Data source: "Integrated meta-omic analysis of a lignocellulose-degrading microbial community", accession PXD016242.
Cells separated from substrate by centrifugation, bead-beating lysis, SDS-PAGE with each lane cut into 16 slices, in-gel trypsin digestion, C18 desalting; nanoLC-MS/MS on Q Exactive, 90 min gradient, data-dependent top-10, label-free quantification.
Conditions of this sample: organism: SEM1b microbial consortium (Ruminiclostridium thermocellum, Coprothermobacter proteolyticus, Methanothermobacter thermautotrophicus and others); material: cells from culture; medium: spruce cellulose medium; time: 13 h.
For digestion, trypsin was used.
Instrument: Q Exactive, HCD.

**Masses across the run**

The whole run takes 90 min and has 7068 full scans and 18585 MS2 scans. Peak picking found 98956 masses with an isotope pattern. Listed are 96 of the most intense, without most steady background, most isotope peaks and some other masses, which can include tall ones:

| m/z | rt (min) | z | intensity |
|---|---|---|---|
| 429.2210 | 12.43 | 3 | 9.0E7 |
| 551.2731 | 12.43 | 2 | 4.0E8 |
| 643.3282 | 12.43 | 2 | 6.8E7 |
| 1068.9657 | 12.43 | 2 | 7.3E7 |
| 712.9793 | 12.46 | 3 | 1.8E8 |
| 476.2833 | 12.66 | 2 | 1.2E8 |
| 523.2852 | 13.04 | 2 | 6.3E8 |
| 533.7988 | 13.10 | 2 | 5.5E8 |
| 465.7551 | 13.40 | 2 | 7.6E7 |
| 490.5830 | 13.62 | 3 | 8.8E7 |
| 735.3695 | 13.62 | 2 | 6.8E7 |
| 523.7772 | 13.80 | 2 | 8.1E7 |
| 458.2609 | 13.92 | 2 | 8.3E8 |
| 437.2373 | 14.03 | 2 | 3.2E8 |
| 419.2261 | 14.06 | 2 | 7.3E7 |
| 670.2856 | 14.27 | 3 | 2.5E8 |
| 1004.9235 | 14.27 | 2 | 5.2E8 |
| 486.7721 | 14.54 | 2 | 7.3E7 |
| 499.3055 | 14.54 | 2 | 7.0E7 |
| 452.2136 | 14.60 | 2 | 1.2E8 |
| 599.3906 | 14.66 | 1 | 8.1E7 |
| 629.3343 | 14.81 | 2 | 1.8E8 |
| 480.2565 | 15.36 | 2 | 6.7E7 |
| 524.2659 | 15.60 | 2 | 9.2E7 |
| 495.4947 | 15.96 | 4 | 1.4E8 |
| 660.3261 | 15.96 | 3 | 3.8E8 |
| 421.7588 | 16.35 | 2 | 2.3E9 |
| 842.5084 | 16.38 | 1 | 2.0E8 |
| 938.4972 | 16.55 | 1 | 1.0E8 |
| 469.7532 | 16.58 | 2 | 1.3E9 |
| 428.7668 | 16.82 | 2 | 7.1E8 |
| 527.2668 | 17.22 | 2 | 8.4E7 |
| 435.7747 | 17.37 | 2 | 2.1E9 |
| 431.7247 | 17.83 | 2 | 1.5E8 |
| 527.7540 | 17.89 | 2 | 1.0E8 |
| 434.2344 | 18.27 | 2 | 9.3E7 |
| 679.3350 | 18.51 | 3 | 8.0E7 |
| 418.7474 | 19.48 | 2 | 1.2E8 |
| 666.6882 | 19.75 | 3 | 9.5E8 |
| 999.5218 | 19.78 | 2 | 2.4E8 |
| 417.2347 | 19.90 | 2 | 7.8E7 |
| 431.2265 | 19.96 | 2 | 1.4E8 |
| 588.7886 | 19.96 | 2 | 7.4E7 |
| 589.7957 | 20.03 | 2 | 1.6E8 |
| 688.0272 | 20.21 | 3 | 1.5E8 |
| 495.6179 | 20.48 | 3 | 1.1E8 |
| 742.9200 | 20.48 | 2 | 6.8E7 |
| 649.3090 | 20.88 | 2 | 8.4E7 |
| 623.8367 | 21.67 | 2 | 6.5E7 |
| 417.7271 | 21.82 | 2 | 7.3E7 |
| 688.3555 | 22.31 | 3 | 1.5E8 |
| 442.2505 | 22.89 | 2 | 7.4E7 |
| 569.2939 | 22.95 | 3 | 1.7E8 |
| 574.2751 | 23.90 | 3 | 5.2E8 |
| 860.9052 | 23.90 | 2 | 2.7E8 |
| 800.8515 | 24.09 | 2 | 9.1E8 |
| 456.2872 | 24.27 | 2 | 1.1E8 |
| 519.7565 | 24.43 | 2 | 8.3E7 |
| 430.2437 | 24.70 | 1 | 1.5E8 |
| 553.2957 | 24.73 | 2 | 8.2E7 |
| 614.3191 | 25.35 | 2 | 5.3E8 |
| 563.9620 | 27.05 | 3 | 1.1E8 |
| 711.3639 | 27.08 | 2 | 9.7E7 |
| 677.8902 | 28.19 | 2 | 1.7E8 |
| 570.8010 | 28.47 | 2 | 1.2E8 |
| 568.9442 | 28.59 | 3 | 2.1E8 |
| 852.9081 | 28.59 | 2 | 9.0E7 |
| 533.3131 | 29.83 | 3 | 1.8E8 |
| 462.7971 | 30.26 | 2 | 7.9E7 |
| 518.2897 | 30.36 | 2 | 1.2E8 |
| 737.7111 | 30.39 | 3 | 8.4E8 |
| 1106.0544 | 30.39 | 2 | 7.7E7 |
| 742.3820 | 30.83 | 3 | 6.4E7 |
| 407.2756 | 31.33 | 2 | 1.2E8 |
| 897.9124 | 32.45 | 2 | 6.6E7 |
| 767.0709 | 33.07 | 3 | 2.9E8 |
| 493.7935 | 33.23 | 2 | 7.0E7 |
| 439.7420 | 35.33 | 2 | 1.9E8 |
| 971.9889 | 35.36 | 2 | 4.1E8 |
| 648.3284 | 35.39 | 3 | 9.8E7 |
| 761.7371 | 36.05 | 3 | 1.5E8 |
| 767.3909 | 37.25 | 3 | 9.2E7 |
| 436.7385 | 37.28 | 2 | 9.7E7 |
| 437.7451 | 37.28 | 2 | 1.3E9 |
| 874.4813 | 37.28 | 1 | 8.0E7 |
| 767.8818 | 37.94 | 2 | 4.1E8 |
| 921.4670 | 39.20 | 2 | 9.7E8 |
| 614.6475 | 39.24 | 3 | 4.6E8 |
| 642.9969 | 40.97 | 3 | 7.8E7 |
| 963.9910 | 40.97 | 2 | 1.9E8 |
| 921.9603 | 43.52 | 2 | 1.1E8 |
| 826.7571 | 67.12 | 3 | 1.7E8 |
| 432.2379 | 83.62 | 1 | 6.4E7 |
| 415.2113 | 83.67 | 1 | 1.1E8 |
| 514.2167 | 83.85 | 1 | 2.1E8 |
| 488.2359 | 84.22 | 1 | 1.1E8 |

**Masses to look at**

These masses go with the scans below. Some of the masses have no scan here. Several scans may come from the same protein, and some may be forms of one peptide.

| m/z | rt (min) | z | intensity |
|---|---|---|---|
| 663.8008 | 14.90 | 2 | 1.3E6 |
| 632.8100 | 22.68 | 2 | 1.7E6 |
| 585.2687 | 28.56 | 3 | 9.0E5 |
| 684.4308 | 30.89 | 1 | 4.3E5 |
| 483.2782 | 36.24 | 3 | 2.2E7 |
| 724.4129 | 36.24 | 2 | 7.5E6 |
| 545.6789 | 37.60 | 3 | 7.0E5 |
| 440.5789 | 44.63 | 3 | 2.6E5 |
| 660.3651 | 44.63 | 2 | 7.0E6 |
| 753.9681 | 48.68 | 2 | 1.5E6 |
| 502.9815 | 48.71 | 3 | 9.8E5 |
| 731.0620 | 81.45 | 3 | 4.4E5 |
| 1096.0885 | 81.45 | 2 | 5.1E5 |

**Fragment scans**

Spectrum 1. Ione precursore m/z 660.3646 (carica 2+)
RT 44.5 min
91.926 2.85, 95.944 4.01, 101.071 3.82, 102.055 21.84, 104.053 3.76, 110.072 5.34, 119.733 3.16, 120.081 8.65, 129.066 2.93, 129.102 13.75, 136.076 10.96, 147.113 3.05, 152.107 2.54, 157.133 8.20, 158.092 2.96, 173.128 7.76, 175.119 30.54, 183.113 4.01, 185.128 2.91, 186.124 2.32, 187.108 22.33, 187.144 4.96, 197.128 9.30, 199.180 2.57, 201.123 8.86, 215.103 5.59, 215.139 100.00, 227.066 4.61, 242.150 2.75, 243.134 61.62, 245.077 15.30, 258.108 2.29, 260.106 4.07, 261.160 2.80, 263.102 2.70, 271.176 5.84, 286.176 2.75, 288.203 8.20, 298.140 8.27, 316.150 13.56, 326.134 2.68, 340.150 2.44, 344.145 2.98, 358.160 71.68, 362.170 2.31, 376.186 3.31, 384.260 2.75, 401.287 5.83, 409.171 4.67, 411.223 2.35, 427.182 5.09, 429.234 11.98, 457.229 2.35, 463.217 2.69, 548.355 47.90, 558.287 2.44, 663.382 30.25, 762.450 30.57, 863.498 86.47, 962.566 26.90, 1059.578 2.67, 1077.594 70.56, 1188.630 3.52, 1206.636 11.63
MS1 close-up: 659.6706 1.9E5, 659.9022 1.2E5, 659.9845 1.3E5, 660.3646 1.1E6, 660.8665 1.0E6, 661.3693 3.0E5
Fragment ions:
- y1, 175.119
- y2, 288.203
- y3, 401.287
- y4, 548.355
- y5, 663.382
- y6, 762.450
- y7, 863.498
- y8, 962.566
- y9, 1077.594
- y10, 1206.636
- b2, 243.134
- b3, 358.160
- b4, 457.229
- y1-NH3, 158.092
- y2-NH3, 271.176
- y3-NH3, 384.260
- y9-H2O, 1059.578
- y10-H2O, 1188.630
- b3-H2O, 340.150
- a2, 215.139
- a4, 429.234
- int(VT-CO), 173.128
- int(VT-H2O), 183.113
- int(DV-CO), 187.108
- int(VT), 201.123
- int(DV), 215.103
- int(ED-H2O), 227.066
- int(ED), 245.077
- int(FL), 261.160
- int(DF), 263.102
- int(DVT-H2O), 298.140
- int(DVT), 316.150
- int(EDV-H2O), 326.134
- int(EDV), 344.145
- int(VDF), 362.170
- int(DFL), 376.186
- int(TVDF), 463.217
- Imm-E, 102.055
- Imm-F, 120.081
Best hit: LEDVTVDFLIR, 99%

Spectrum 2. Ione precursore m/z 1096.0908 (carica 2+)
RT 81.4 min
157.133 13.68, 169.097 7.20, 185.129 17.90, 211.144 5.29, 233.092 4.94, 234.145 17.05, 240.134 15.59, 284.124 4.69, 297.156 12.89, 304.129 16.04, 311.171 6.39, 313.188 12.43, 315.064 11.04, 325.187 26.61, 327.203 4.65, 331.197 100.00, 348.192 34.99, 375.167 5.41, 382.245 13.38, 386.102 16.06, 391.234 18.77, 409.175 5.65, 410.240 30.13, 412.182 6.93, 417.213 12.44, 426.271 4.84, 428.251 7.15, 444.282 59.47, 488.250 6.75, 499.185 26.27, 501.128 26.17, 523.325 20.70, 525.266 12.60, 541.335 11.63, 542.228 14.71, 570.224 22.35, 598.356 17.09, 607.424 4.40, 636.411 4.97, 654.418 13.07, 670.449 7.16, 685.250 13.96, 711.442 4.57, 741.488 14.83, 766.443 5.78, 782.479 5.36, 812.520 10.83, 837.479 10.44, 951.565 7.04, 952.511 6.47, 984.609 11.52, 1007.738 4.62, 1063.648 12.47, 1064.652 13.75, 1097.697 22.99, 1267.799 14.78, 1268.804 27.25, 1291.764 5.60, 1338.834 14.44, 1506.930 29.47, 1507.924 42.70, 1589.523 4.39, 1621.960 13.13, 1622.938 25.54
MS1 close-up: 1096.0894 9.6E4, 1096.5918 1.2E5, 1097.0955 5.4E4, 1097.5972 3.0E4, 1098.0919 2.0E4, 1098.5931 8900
Fragment ions:
- y2, 234.145
- y3, 331.197
- y4, 444.282
- y6, 670.449
- y7, 741.488
- y8, 812.520
- y10, 984.609
- y11, 1097.697
- y13, 1267.799
- y14, 1338.834
- y16, 1506.930
- y17, 1621.960
- b2, 185.129
- b3, 348.192
- b4, 499.185
- b5, 570.224
- b6, 685.250
- y3-H2O, 313.188
- y4-H2O, 426.271
- a2, 157.133
- a5, 542.228
- int(PA), 169.097
- int(LP), 211.144
- int(PAA), 240.134
- int(ADP), 284.124
- int(PAAG), 297.156
- int(YC[Trioxidation]), 315.064
- int(AAAL), 327.203
- int(YC[Trioxidation]A), 386.102
- int(PAAGL), 410.240
- int(YC[Trioxidation]AD), 501.128
- int(PAAGLI), 523.325
- y16 iso1, 1507.924
Best hit: ALYC[Trioxidation]ADPAAGLITAAALILPSK, 90%

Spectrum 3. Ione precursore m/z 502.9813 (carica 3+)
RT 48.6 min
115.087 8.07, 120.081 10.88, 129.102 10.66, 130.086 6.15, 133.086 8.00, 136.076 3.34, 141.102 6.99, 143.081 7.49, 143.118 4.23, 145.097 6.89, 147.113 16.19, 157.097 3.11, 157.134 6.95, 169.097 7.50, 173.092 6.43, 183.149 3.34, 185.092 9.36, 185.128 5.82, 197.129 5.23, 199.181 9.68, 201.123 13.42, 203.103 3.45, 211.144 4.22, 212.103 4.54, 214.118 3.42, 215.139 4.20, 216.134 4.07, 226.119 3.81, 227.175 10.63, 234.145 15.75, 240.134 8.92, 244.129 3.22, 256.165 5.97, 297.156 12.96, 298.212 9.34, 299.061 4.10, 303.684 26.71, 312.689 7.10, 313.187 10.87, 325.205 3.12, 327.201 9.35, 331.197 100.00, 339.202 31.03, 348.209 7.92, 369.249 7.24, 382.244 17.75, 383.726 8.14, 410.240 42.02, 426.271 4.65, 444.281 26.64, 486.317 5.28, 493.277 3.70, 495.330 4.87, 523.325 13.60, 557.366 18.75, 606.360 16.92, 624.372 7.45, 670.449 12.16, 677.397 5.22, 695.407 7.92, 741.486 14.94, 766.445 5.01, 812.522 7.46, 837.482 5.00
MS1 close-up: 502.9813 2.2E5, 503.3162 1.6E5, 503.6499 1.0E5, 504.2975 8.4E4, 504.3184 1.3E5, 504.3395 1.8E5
Relative to scan 2, this peptide measures about 684.24 Da lighter. Recurring here: that scan's y2, y3, y4, y6, y7 and y8.
Fragment ions:
- y1, 147.113
- y2, 234.145
- y3, 331.197
- y4, 444.281
- y5, 557.366
- y6, 670.449
- y7, 741.486
- y8, 812.522
- b2, 169.097
- b3, 240.134
- b4, 297.156
- b5, 410.240
- b6, 523.325
- b7, 624.372
- b8, 695.407
- b9, 766.445
- b10, 837.482
- y1-H2O, 129.102
- y1-NH3, 130.086
- y2-H2O, 216.134
- y3-H2O, 313.187
- y3-H2O^2, 157.097
- y4-H2O, 426.271
- b7-H2O, 606.360
- b8-H2O, 677.397
- a2, 141.102
- a5, 382.244
- a6, 495.330
- int(AA-CO), 115.087
- int(AA), 143.081
- int(TA-CO), 145.097
- int(AL-CO), 157.134
- int(TA), 173.092
- int(LP-CO), 183.149
- int(PS), 185.092
- int(AL), 185.128
- int(IT-H2O), 197.129
- int(LI-CO), 199.181
- int(LP), 211.144
- int(AAA), 214.118
- int(IT), 215.139
- int(TAA-H2O), 226.119
- int(LI), 227.175
- int(TAA), 244.129
- int(AAL), 256.165
- int(ALI), 298.212
- int(AAAL), 327.201
- int(AALI), 369.249
Best hit: PAAGLITAAALILPSK, 99%

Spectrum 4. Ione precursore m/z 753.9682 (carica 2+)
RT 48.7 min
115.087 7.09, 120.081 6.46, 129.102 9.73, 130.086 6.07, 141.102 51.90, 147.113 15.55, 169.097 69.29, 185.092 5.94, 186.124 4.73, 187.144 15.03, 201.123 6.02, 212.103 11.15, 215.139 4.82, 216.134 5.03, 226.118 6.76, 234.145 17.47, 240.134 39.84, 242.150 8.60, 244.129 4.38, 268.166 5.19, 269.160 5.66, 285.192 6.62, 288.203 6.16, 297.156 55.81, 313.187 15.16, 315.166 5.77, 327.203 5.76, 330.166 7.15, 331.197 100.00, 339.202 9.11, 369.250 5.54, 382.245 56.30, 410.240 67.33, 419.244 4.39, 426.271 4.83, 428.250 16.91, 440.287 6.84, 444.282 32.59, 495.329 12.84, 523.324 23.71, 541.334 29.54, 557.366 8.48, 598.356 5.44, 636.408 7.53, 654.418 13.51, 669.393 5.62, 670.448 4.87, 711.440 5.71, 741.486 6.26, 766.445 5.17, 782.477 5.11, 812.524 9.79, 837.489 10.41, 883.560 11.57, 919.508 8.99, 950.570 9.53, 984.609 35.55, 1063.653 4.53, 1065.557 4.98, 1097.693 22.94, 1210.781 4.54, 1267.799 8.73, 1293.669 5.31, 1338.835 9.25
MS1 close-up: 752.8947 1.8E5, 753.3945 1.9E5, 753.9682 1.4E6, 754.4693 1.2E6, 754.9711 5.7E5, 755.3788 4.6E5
The same neutral mass as scan 3, at another charge and at about the same time. Shared peaks include that scan's y1, y2, y3, y4, y5, y6, y7 and y8.
Fragment ions:
- y1, 147.113
- y2, 234.145
- y3, 331.197
- y4, 444.282
- y5, 557.366
- y6, 670.448
- y7, 741.486
- y8, 812.524
- y9, 883.560
- y10, 984.609
- y11, 1097.693
- y12, 1210.781
- y13, 1267.799
- y14, 1338.835
- b2, 169.097
- b3, 240.134
- b4, 297.156
- b5, 410.240
- b6, 523.324
- b9, 766.445
- b10, 837.489
- b11, 950.570
- b12, 1063.653
- y1-H2O, 129.102
- y1-NH3, 130.086
- y2-H2O, 216.134
- y3-H2O, 313.187
- y4-H2O, 426.271
- a2, 141.102
- a4, 269.160
- a5, 382.245
- a6, 495.329
- int(PS), 185.092
- int(IT-CO), 187.144
- int(IT), 215.139
- int(TAA-H2O), 226.118
- int(AGL), 242.150
- int(TAA), 244.129
- int(TAAA), 315.166
- int(AAAL), 327.203
- int(AALI), 369.250
Best hit: PAAGLITAAALILPSK, 99%

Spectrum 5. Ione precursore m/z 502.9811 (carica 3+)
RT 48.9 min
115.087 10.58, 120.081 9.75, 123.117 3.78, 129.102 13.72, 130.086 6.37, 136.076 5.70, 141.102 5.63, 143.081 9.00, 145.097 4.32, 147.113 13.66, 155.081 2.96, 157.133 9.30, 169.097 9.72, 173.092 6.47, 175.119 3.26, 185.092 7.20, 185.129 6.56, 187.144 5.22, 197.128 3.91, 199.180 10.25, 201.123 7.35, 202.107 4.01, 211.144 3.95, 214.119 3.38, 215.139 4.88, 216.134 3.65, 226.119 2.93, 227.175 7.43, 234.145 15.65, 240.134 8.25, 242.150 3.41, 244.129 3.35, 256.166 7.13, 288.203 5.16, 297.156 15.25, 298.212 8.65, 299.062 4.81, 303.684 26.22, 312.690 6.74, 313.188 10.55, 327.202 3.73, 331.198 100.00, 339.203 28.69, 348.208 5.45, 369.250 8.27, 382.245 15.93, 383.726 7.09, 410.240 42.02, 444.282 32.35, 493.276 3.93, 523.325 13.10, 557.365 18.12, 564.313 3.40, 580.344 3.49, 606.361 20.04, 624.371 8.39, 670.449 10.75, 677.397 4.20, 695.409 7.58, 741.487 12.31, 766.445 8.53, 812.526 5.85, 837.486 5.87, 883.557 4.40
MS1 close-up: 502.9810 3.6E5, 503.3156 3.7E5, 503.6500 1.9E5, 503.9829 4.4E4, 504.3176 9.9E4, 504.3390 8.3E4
Same neutral mass as scan 4, at another charge and at about the same time. The peaks in common include scan 4's y2, y3, y4, y5, y6, y7, y8 and y9.
Fragment ions:
- y1, 147.113
- y2, 234.145
- y3, 331.198
- y4, 444.282
- y5, 557.365
- y6, 670.449
- y7, 741.487
- y8, 812.526
- y9, 883.557
- b2, 169.097
- b3, 240.134
- b4, 297.156
- b5, 410.240
- b6, 523.325
- b7, 624.371
- b8, 695.409
- b9, 766.445
- b10, 837.486
- y1-H2O, 129.102
- y1-NH3, 130.086
- y2-H2O, 216.134
- y3-H2O, 313.188
- b7-H2O, 606.361
- b8-H2O, 677.397
- a2, 141.102
- a5, 382.245
- int(AA-CO), 115.087
- int(AA), 143.081
- int(TA-CO), 145.097
- int(TA-H2O), 155.081
- int(AL-CO), 157.133
- int(TA), 173.092
- int(PS), 185.092
- int(AL), 185.129
- int(IT-CO), 187.144
- int(IT-H2O), 197.128
- int(LI-CO), 199.180
- int(LP), 211.144
- int(AAA), 214.119
- int(IT), 215.139
- int(TAA-H2O), 226.119
- int(LI), 227.175
- int(AGL), 242.150
- int(TAA), 244.129
- int(AAL), 256.166
- int(ALI), 298.212
- int(AAAL), 327.202
- int(AALI), 369.250
Best hit: PAAGLITAAALILPSK, 99%

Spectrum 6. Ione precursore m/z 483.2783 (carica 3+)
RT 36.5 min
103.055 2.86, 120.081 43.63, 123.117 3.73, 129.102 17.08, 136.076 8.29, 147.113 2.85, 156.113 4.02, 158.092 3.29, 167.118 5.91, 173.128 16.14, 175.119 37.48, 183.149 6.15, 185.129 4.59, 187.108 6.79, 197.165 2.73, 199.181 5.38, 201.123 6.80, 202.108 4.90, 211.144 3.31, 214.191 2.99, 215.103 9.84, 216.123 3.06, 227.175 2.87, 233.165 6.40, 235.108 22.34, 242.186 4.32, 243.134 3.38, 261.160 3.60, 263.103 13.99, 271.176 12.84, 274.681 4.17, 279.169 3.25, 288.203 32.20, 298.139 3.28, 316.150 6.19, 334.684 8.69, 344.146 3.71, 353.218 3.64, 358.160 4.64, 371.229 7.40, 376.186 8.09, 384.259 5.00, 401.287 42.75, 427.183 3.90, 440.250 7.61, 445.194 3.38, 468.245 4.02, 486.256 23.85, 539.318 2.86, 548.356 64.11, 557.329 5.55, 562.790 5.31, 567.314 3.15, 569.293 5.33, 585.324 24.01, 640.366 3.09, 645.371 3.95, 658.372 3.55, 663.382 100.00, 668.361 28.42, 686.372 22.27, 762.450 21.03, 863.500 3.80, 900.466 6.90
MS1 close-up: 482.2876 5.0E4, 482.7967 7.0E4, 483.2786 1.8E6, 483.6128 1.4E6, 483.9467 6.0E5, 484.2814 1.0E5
Relative to scan 1, the neutral mass is about 128.10 Da heavier. The peaks in common include scan 1's y1, y2, y3, y4, y5, y6 and y7. Shifted by that mass: scan 1's b2 to 371.229 (b3 here), b3 to 486.256 (b4 here), b4 to 585.324 (b5 here).
Fragment ions:
- y1, 175.119
- y2, 288.203
- y3, 401.287
- y4, 548.356
- y4^2, 274.681
- y5, 663.382
- y6, 762.450
- y7, 863.500
- b2, 242.186
- b3, 371.229
- b4, 486.256
- b5, 585.324
- b6, 686.372
- b8, 900.466
- y1-NH3, 158.092
- y2-NH3, 271.176
- y3-NH3, 384.259
- y5-H2O, 645.371
- b3-H2O, 353.218
- b4-H2O, 468.245
- b5-H2O, 567.314
- b6-H2O, 668.361
- b6-H2O^2, 334.684
- a2, 214.191
- a5, 557.329
- a6, 658.372
- int(VT-CO), 173.128
- int(DV-CO), 187.108
- int(LI-CO), 199.181
- int(VT), 201.123
- int(DV), 215.103
- int(LI), 227.175
- int(FL-CO), 233.165
- int(DF-CO), 235.108
- int(LE), 243.134
- int(FL), 261.160
- int(DF), 263.103
- int(DVT-H2O), 298.139
- int(DVT), 316.150
- int(EDV), 344.146
- int(LED), 358.160
- int(DFL), 376.186
- int(EDVT), 445.194
- Imm-F, 120.081
Best hit: KLEDVTVDFLIR, 99%

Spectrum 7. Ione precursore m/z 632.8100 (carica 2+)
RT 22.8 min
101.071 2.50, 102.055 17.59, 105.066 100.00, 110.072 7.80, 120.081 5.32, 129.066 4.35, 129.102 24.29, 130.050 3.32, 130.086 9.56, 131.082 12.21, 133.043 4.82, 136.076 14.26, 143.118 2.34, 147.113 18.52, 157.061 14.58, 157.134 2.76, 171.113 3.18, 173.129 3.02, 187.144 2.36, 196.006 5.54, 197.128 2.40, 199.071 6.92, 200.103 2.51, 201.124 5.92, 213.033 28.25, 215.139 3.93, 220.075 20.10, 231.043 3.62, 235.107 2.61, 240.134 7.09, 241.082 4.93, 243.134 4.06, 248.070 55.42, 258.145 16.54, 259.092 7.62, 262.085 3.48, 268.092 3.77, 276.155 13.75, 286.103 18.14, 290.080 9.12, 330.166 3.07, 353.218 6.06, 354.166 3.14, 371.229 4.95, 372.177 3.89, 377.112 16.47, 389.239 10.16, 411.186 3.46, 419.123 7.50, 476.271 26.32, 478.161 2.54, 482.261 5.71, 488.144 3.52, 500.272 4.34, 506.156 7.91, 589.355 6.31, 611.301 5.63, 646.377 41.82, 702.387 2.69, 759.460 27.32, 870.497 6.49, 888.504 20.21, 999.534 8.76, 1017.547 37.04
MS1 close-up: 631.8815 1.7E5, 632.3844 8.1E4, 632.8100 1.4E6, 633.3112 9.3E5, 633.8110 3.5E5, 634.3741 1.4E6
Fragment ions:
- y1, 147.113
- y2, 276.155
- y3, 389.239
- y4, 476.271
- y5, 589.355
- y6, 646.377
- y7, 759.460
- y8, 888.504
- y9, 1017.547
- b2, 248.070
- b3, 377.112
- b4, 506.156
- y1-H2O, 129.102
- y1-NH3, 130.086
- y2-H2O, 258.145
- y3-H2O, 371.229
- y8-H2O, 870.497
- y9-H2O, 999.534
- y9-H2O^2, 500.272
- b4-H2O, 488.144
- a2, 220.075
- a4, 478.161
- int(LG-CO), 143.118
- int(LG), 171.113
- int(LS-CO), 173.129
- int(LS), 201.124
- int(Q[Deamidated]L-CO), 215.139
- int(EQ[Deamidated]-H2O), 241.082
- int(Q[Deamidated]L), 243.134
- int(EQ[Deamidated]), 259.092
- int(C[Carbamidomethyl]E-CO), 262.085
- int(C[Carbamidomethyl]E), 290.080
- int(SLE), 330.166
- int(EQ[Deamidated]L-H2O), 354.166
- int(EQ[Deamidated]L), 372.177
- int(C[Carbamidomethyl]EQ[Deamidated]), 419.123
- Imm-E, 102.055
- Imm-C(cam), 133.043
Best hit: SC[Carbamidomethyl]EQ[Deamidated]LGLSLEK, 99%

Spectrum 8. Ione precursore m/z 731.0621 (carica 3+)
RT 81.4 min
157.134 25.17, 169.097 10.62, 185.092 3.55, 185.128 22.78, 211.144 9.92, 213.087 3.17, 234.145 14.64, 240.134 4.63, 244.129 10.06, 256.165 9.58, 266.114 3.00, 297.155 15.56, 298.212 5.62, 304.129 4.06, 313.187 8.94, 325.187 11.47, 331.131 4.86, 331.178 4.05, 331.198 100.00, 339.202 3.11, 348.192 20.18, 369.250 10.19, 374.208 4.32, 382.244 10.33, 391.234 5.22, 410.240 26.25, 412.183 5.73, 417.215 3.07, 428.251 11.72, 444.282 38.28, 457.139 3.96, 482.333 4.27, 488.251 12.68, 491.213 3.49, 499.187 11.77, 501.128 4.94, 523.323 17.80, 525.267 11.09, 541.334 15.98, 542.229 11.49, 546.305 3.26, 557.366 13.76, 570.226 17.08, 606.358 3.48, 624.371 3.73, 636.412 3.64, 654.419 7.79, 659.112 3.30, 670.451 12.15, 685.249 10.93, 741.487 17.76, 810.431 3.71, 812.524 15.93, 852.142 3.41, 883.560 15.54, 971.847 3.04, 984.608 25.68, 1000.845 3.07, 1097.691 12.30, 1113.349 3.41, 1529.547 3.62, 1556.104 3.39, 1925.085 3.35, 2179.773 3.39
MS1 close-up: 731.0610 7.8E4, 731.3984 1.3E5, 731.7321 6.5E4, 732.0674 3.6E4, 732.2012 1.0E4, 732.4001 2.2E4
The same neutral mass as scan 2, at another charge and at about the same time. Shared peaks include scan 2's y2, y3, y4, y6, y7, y8, y10 and y11.
Fragment ions:
- y2, 234.145
- y3, 331.198
- y4, 444.282
- y5, 557.366
- y6, 670.451
- y7, 741.487
- y8, 812.524
- y9, 883.560
- y10, 984.608
- y11, 1097.691
- b2, 185.128
- b3, 348.192
- b4, 499.187
- b5, 570.226
- b6, 685.249
- y3-H2O, 313.187
- a2, 157.134
- a5, 542.229
- int(PA), 169.097
- int(PS), 185.092
- int(LP), 211.144
- int(DP), 213.087
- int(PAA), 240.134
- int(TAA), 244.129
- int(AAL), 256.165
- int(PAAG), 297.155
- int(ALI), 298.212
- int(AALI), 369.250
- int(PAAGL), 410.240
- int(YC[Trioxidation]AD), 501.128
- int(PAAGLI), 523.323
Best hit: ALYC[Trioxidation]ADPAAGLITAAALILPSK, 90%

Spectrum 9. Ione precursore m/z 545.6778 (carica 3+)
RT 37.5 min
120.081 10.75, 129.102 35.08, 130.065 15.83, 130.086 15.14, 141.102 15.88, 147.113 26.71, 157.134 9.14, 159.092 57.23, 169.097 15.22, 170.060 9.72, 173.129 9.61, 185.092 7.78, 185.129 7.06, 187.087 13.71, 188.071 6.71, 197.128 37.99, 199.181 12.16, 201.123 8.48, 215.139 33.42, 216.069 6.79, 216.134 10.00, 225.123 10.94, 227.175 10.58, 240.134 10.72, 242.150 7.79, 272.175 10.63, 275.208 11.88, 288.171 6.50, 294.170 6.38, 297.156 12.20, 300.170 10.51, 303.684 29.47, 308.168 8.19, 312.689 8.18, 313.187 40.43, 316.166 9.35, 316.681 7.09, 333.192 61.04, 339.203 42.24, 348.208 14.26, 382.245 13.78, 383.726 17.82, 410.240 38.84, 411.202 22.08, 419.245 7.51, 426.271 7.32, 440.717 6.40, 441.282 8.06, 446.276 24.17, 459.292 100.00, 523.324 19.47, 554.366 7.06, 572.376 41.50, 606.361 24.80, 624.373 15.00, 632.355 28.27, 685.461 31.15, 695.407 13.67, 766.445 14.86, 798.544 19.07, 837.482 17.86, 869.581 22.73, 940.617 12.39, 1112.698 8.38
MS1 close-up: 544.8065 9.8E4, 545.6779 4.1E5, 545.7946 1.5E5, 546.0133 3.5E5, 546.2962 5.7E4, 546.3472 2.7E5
Compared with scan 3, this peptide measures about 128.09 Da heavier. Recurring here: that scan's b4, b5, b6, b7, b8, b9, b10 and y1. Moved by the same mass: that scan's y3 to 459.292 (y4 here), y4 to 572.376 (y5 here), y5 to 685.461 (y6 here), y6 to 798.544 (y7 here), y7 to 869.581 (y8 here).
Fragment ions:
- y1, 147.113
- y2, 275.208
- y4, 459.292
- y5, 572.376
- y6, 685.461
- y7, 798.544
- y8, 869.581
- y9, 940.617
- y11, 1112.698
- b2, 169.097
- b3, 240.134
- b4, 297.156
- b5, 410.240
- b6, 523.324
- b7, 624.373
- b8, 695.407
- b9, 766.445
- b10, 837.482
- y1-H2O, 129.102
- y1-NH3, 130.086
- y4-H2O, 441.282
- y5-H2O, 554.366
- b7-H2O, 606.361
- a2, 141.102
- a5, 382.245
- int(AL-CO), 157.134
- int(PS), 185.092
- int(AL), 185.129
- int(IT-H2O), 197.128
- int(LI-CO), 199.181
- int(IT), 215.139
- int(SK), 216.134
- int(LI), 227.175
- int(AGL), 242.150
- int(PSK), 313.187
- int(LPSK), 426.271
Best hit: PAAGLITAAALILPSKK, 99%

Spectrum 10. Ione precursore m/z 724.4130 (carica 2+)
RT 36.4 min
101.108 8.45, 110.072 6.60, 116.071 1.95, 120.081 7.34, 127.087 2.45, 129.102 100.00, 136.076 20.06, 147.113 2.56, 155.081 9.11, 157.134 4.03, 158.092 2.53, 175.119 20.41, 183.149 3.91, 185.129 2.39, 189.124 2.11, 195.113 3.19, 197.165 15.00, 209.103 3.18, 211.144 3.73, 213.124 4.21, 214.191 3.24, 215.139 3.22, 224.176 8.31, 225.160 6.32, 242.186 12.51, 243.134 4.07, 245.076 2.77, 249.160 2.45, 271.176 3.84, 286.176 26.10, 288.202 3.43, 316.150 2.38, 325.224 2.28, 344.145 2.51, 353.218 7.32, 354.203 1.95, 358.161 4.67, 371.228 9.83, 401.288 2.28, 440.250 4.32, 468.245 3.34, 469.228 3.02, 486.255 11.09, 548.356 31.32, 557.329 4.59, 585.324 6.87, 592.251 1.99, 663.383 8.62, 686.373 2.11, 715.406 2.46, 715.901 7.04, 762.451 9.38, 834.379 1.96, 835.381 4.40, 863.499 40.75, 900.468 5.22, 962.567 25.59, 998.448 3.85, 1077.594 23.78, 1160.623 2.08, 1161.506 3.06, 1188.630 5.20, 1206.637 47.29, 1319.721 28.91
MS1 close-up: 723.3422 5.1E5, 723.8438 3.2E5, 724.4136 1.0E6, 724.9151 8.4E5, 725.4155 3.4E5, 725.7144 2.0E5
Same neutral mass as scan 6, in a different charge state and at about the same time. Recurring here: that scan's b8, y1, y2, y3, y4, y5, y6 and y7.
Fragment ions:
- y1, 175.119
- y2, 288.202
- y3, 401.288
- y4, 548.356
- y5, 663.383
- y6, 762.451
- y7, 863.499
- y8, 962.567
- y9, 1077.594
- y10, 1206.637
- y11, 1319.721
- b2, 242.186
- b3, 371.228
- b4, 486.255
- b5, 585.324
- b6, 686.373
- b8, 900.468
- b10, 1160.623
- y1-NH3, 158.092
- y2-NH3, 271.176
- y10-H2O, 1188.630
- b2-H2O, 224.176
- b2-NH3, 225.160
- b3-H2O, 353.218
- b3-NH3, 354.203
- b4-H2O, 468.245
- b4-NH3, 469.228
- a1, 101.108
- a2, 214.191
- a5, 557.329
- precursor-H2O^2, 715.406
- precursor-NH3^2, 715.901
- int(LE-CO), 215.139
- int(LE), 243.134
- int(ED), 245.076
- int(DVT), 316.150
- int(EDV), 344.145
- int(LED), 358.161
- Imm-F, 120.081
Best hit: KLEDVTVDFLIR, 99%

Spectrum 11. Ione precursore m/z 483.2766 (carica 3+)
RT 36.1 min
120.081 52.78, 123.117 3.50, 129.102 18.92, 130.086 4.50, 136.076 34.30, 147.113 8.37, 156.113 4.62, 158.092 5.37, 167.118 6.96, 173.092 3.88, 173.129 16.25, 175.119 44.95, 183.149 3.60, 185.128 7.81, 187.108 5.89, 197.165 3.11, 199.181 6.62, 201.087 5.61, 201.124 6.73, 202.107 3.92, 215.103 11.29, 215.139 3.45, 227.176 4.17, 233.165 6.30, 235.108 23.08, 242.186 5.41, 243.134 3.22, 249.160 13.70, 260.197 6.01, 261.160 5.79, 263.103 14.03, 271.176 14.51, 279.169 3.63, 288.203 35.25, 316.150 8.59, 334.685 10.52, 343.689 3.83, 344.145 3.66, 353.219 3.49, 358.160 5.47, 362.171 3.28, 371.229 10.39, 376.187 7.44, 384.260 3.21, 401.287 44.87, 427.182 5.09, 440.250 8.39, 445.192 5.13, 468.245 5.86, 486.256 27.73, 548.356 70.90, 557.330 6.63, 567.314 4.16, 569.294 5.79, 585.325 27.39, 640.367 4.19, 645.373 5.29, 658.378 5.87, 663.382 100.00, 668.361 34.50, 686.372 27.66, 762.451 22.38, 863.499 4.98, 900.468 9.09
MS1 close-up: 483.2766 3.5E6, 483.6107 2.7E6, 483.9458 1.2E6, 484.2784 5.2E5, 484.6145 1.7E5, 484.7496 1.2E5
Same neutral mass as scan 10, in a different charge state and at about the same time. The peaks in common include scan 10's b8, y1, y2, y3, y4, y5, y6 and y7.
Fragment ions:
- y1, 175.119
- y2, 288.203
- y3, 401.287
- y4, 548.356
- y5, 663.382
- y6, 762.451
- y7, 863.499
- b2, 242.186
- b3, 371.229
- b4, 486.256
- b5, 585.325
- b6, 686.372
- b6^2, 343.689
- b8, 900.468
- y1-NH3, 158.092
- y2-NH3, 271.176
- y3-NH3, 384.260
- y5-H2O, 645.373
- b3-H2O, 353.219
- b4-H2O, 468.245
- b5-H2O, 567.314
- b6-H2O, 668.361
- b6-H2O^2, 334.685
- a5, 557.330
- a6, 658.378
- int(VT-CO), 173.129
- int(DV-CO), 187.108
- int(LI-CO), 199.181
- int(VT), 201.124
- int(DV), 215.103
- int(LE-CO), 215.139
- int(LI), 227.176
- int(FL-CO), 233.165
- int(DF-CO), 235.108
- int(LE), 243.134
- int(FL), 261.160
- int(DF), 263.103
- int(DVT), 316.150
- int(EDV), 344.145
- int(LED), 358.160
- int(VDF), 362.171
- int(DFL), 376.187
- int(EDVT), 445.192
- Imm-F, 120.081
Best hit: KLEDVTVDFLIR, 99%

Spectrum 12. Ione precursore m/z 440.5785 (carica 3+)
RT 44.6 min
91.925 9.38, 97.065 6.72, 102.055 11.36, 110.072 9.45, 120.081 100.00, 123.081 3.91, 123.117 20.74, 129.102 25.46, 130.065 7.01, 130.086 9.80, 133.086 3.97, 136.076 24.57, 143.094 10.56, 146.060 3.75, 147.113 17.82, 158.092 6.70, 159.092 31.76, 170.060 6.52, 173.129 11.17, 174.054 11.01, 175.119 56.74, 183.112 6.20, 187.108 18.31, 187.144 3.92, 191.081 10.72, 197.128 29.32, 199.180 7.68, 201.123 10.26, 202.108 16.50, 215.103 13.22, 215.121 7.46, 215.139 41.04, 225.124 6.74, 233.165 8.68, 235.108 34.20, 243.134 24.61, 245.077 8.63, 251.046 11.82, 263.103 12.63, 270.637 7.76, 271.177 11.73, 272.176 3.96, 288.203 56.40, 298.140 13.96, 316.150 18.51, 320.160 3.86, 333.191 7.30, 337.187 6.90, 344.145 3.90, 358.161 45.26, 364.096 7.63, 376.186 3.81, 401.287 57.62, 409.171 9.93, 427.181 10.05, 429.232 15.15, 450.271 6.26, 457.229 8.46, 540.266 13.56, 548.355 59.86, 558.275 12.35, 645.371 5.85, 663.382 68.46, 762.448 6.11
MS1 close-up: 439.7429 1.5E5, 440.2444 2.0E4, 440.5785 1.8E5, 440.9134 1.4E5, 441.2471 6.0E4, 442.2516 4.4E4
Same neutral mass as scan 1, in a different charge state and at about the same time. The peaks in common include scan 1's b3, b4, y1, y2, y3, y4, y5 and y6.
Fragment ions:
- y1, 175.119
- y2, 288.203
- y3, 401.287
- y4, 548.355
- y5, 663.382
- y6, 762.448
- b2, 243.134
- b3, 358.161
- b4, 457.229
- b5, 558.275
- y1-NH3, 158.092
- y2-NH3, 271.177
- y5-H2O, 645.371
- b2-H2O, 225.124
- b5-H2O, 540.266
- a2, 215.139
- a4, 429.232
- int(VT-CO), 173.129
- int(VT-H2O), 183.112
- int(DV-CO), 187.108
- int(VT), 201.123
- int(DV), 215.103
- int(DF-CO), 235.108
- int(ED), 245.077
- int(DF), 263.103
- int(DVT-H2O), 298.140
- int(DVT), 316.150
- int(EDV), 344.145
- int(DFL), 376.186
- Imm-E, 102.055
- Imm-F, 120.081
Best hit: LEDVTVDFLIR, 99%

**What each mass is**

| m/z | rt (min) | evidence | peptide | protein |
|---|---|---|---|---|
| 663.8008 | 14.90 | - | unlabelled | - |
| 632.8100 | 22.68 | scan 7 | SC[Carbamidomethyl]EQ[Deamidated]LGLSLEK | Metal dependent phosphohydrolase (A3DBQ7) |
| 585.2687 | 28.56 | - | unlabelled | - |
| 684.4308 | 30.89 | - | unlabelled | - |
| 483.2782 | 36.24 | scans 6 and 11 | KLEDVTVDFLIR | Metal dependent phosphohydrolase (A3DBQ7) |
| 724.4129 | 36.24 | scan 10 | KLEDVTVDFLIR | Metal dependent phosphohydrolase (A3DBQ7) |
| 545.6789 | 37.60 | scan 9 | PAAGLITAAALILPSKK | Metal dependent phosphohydrolase (A3DBQ7) |
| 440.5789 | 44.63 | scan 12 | LEDVTVDFLIR | Metal dependent phosphohydrolase (A3DBQ7) |
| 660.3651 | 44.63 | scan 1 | LEDVTVDFLIR | Metal dependent phosphohydrolase (A3DBQ7) |
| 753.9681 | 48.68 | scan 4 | PAAGLITAAALILPSK | Metal dependent phosphohydrolase (A3DBQ7) |
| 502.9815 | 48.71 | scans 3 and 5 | PAAGLITAAALILPSK | Metal dependent phosphohydrolase (A3DBQ7) |
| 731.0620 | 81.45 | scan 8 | ALYC[Trioxidation]ADPAAGLITAAALILPSK | Metal dependent phosphohydrolase (A3DBQ7) |
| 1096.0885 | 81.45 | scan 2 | ALYC[Trioxidation]ADPAAGLITAAALILPSK | Metal dependent phosphohydrolase (A3DBQ7) |

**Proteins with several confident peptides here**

- Scans 1, 2, 3, 4, 5, 6, 7, 8, 9, 10, 11 and 12: 6 peptides of Metal dependent phosphohydrolase (Cthe_0145, A3DBQ7, Acetivibrio thermocellus). These scans cover residues 104-137 and 155-165 of its 183 residues.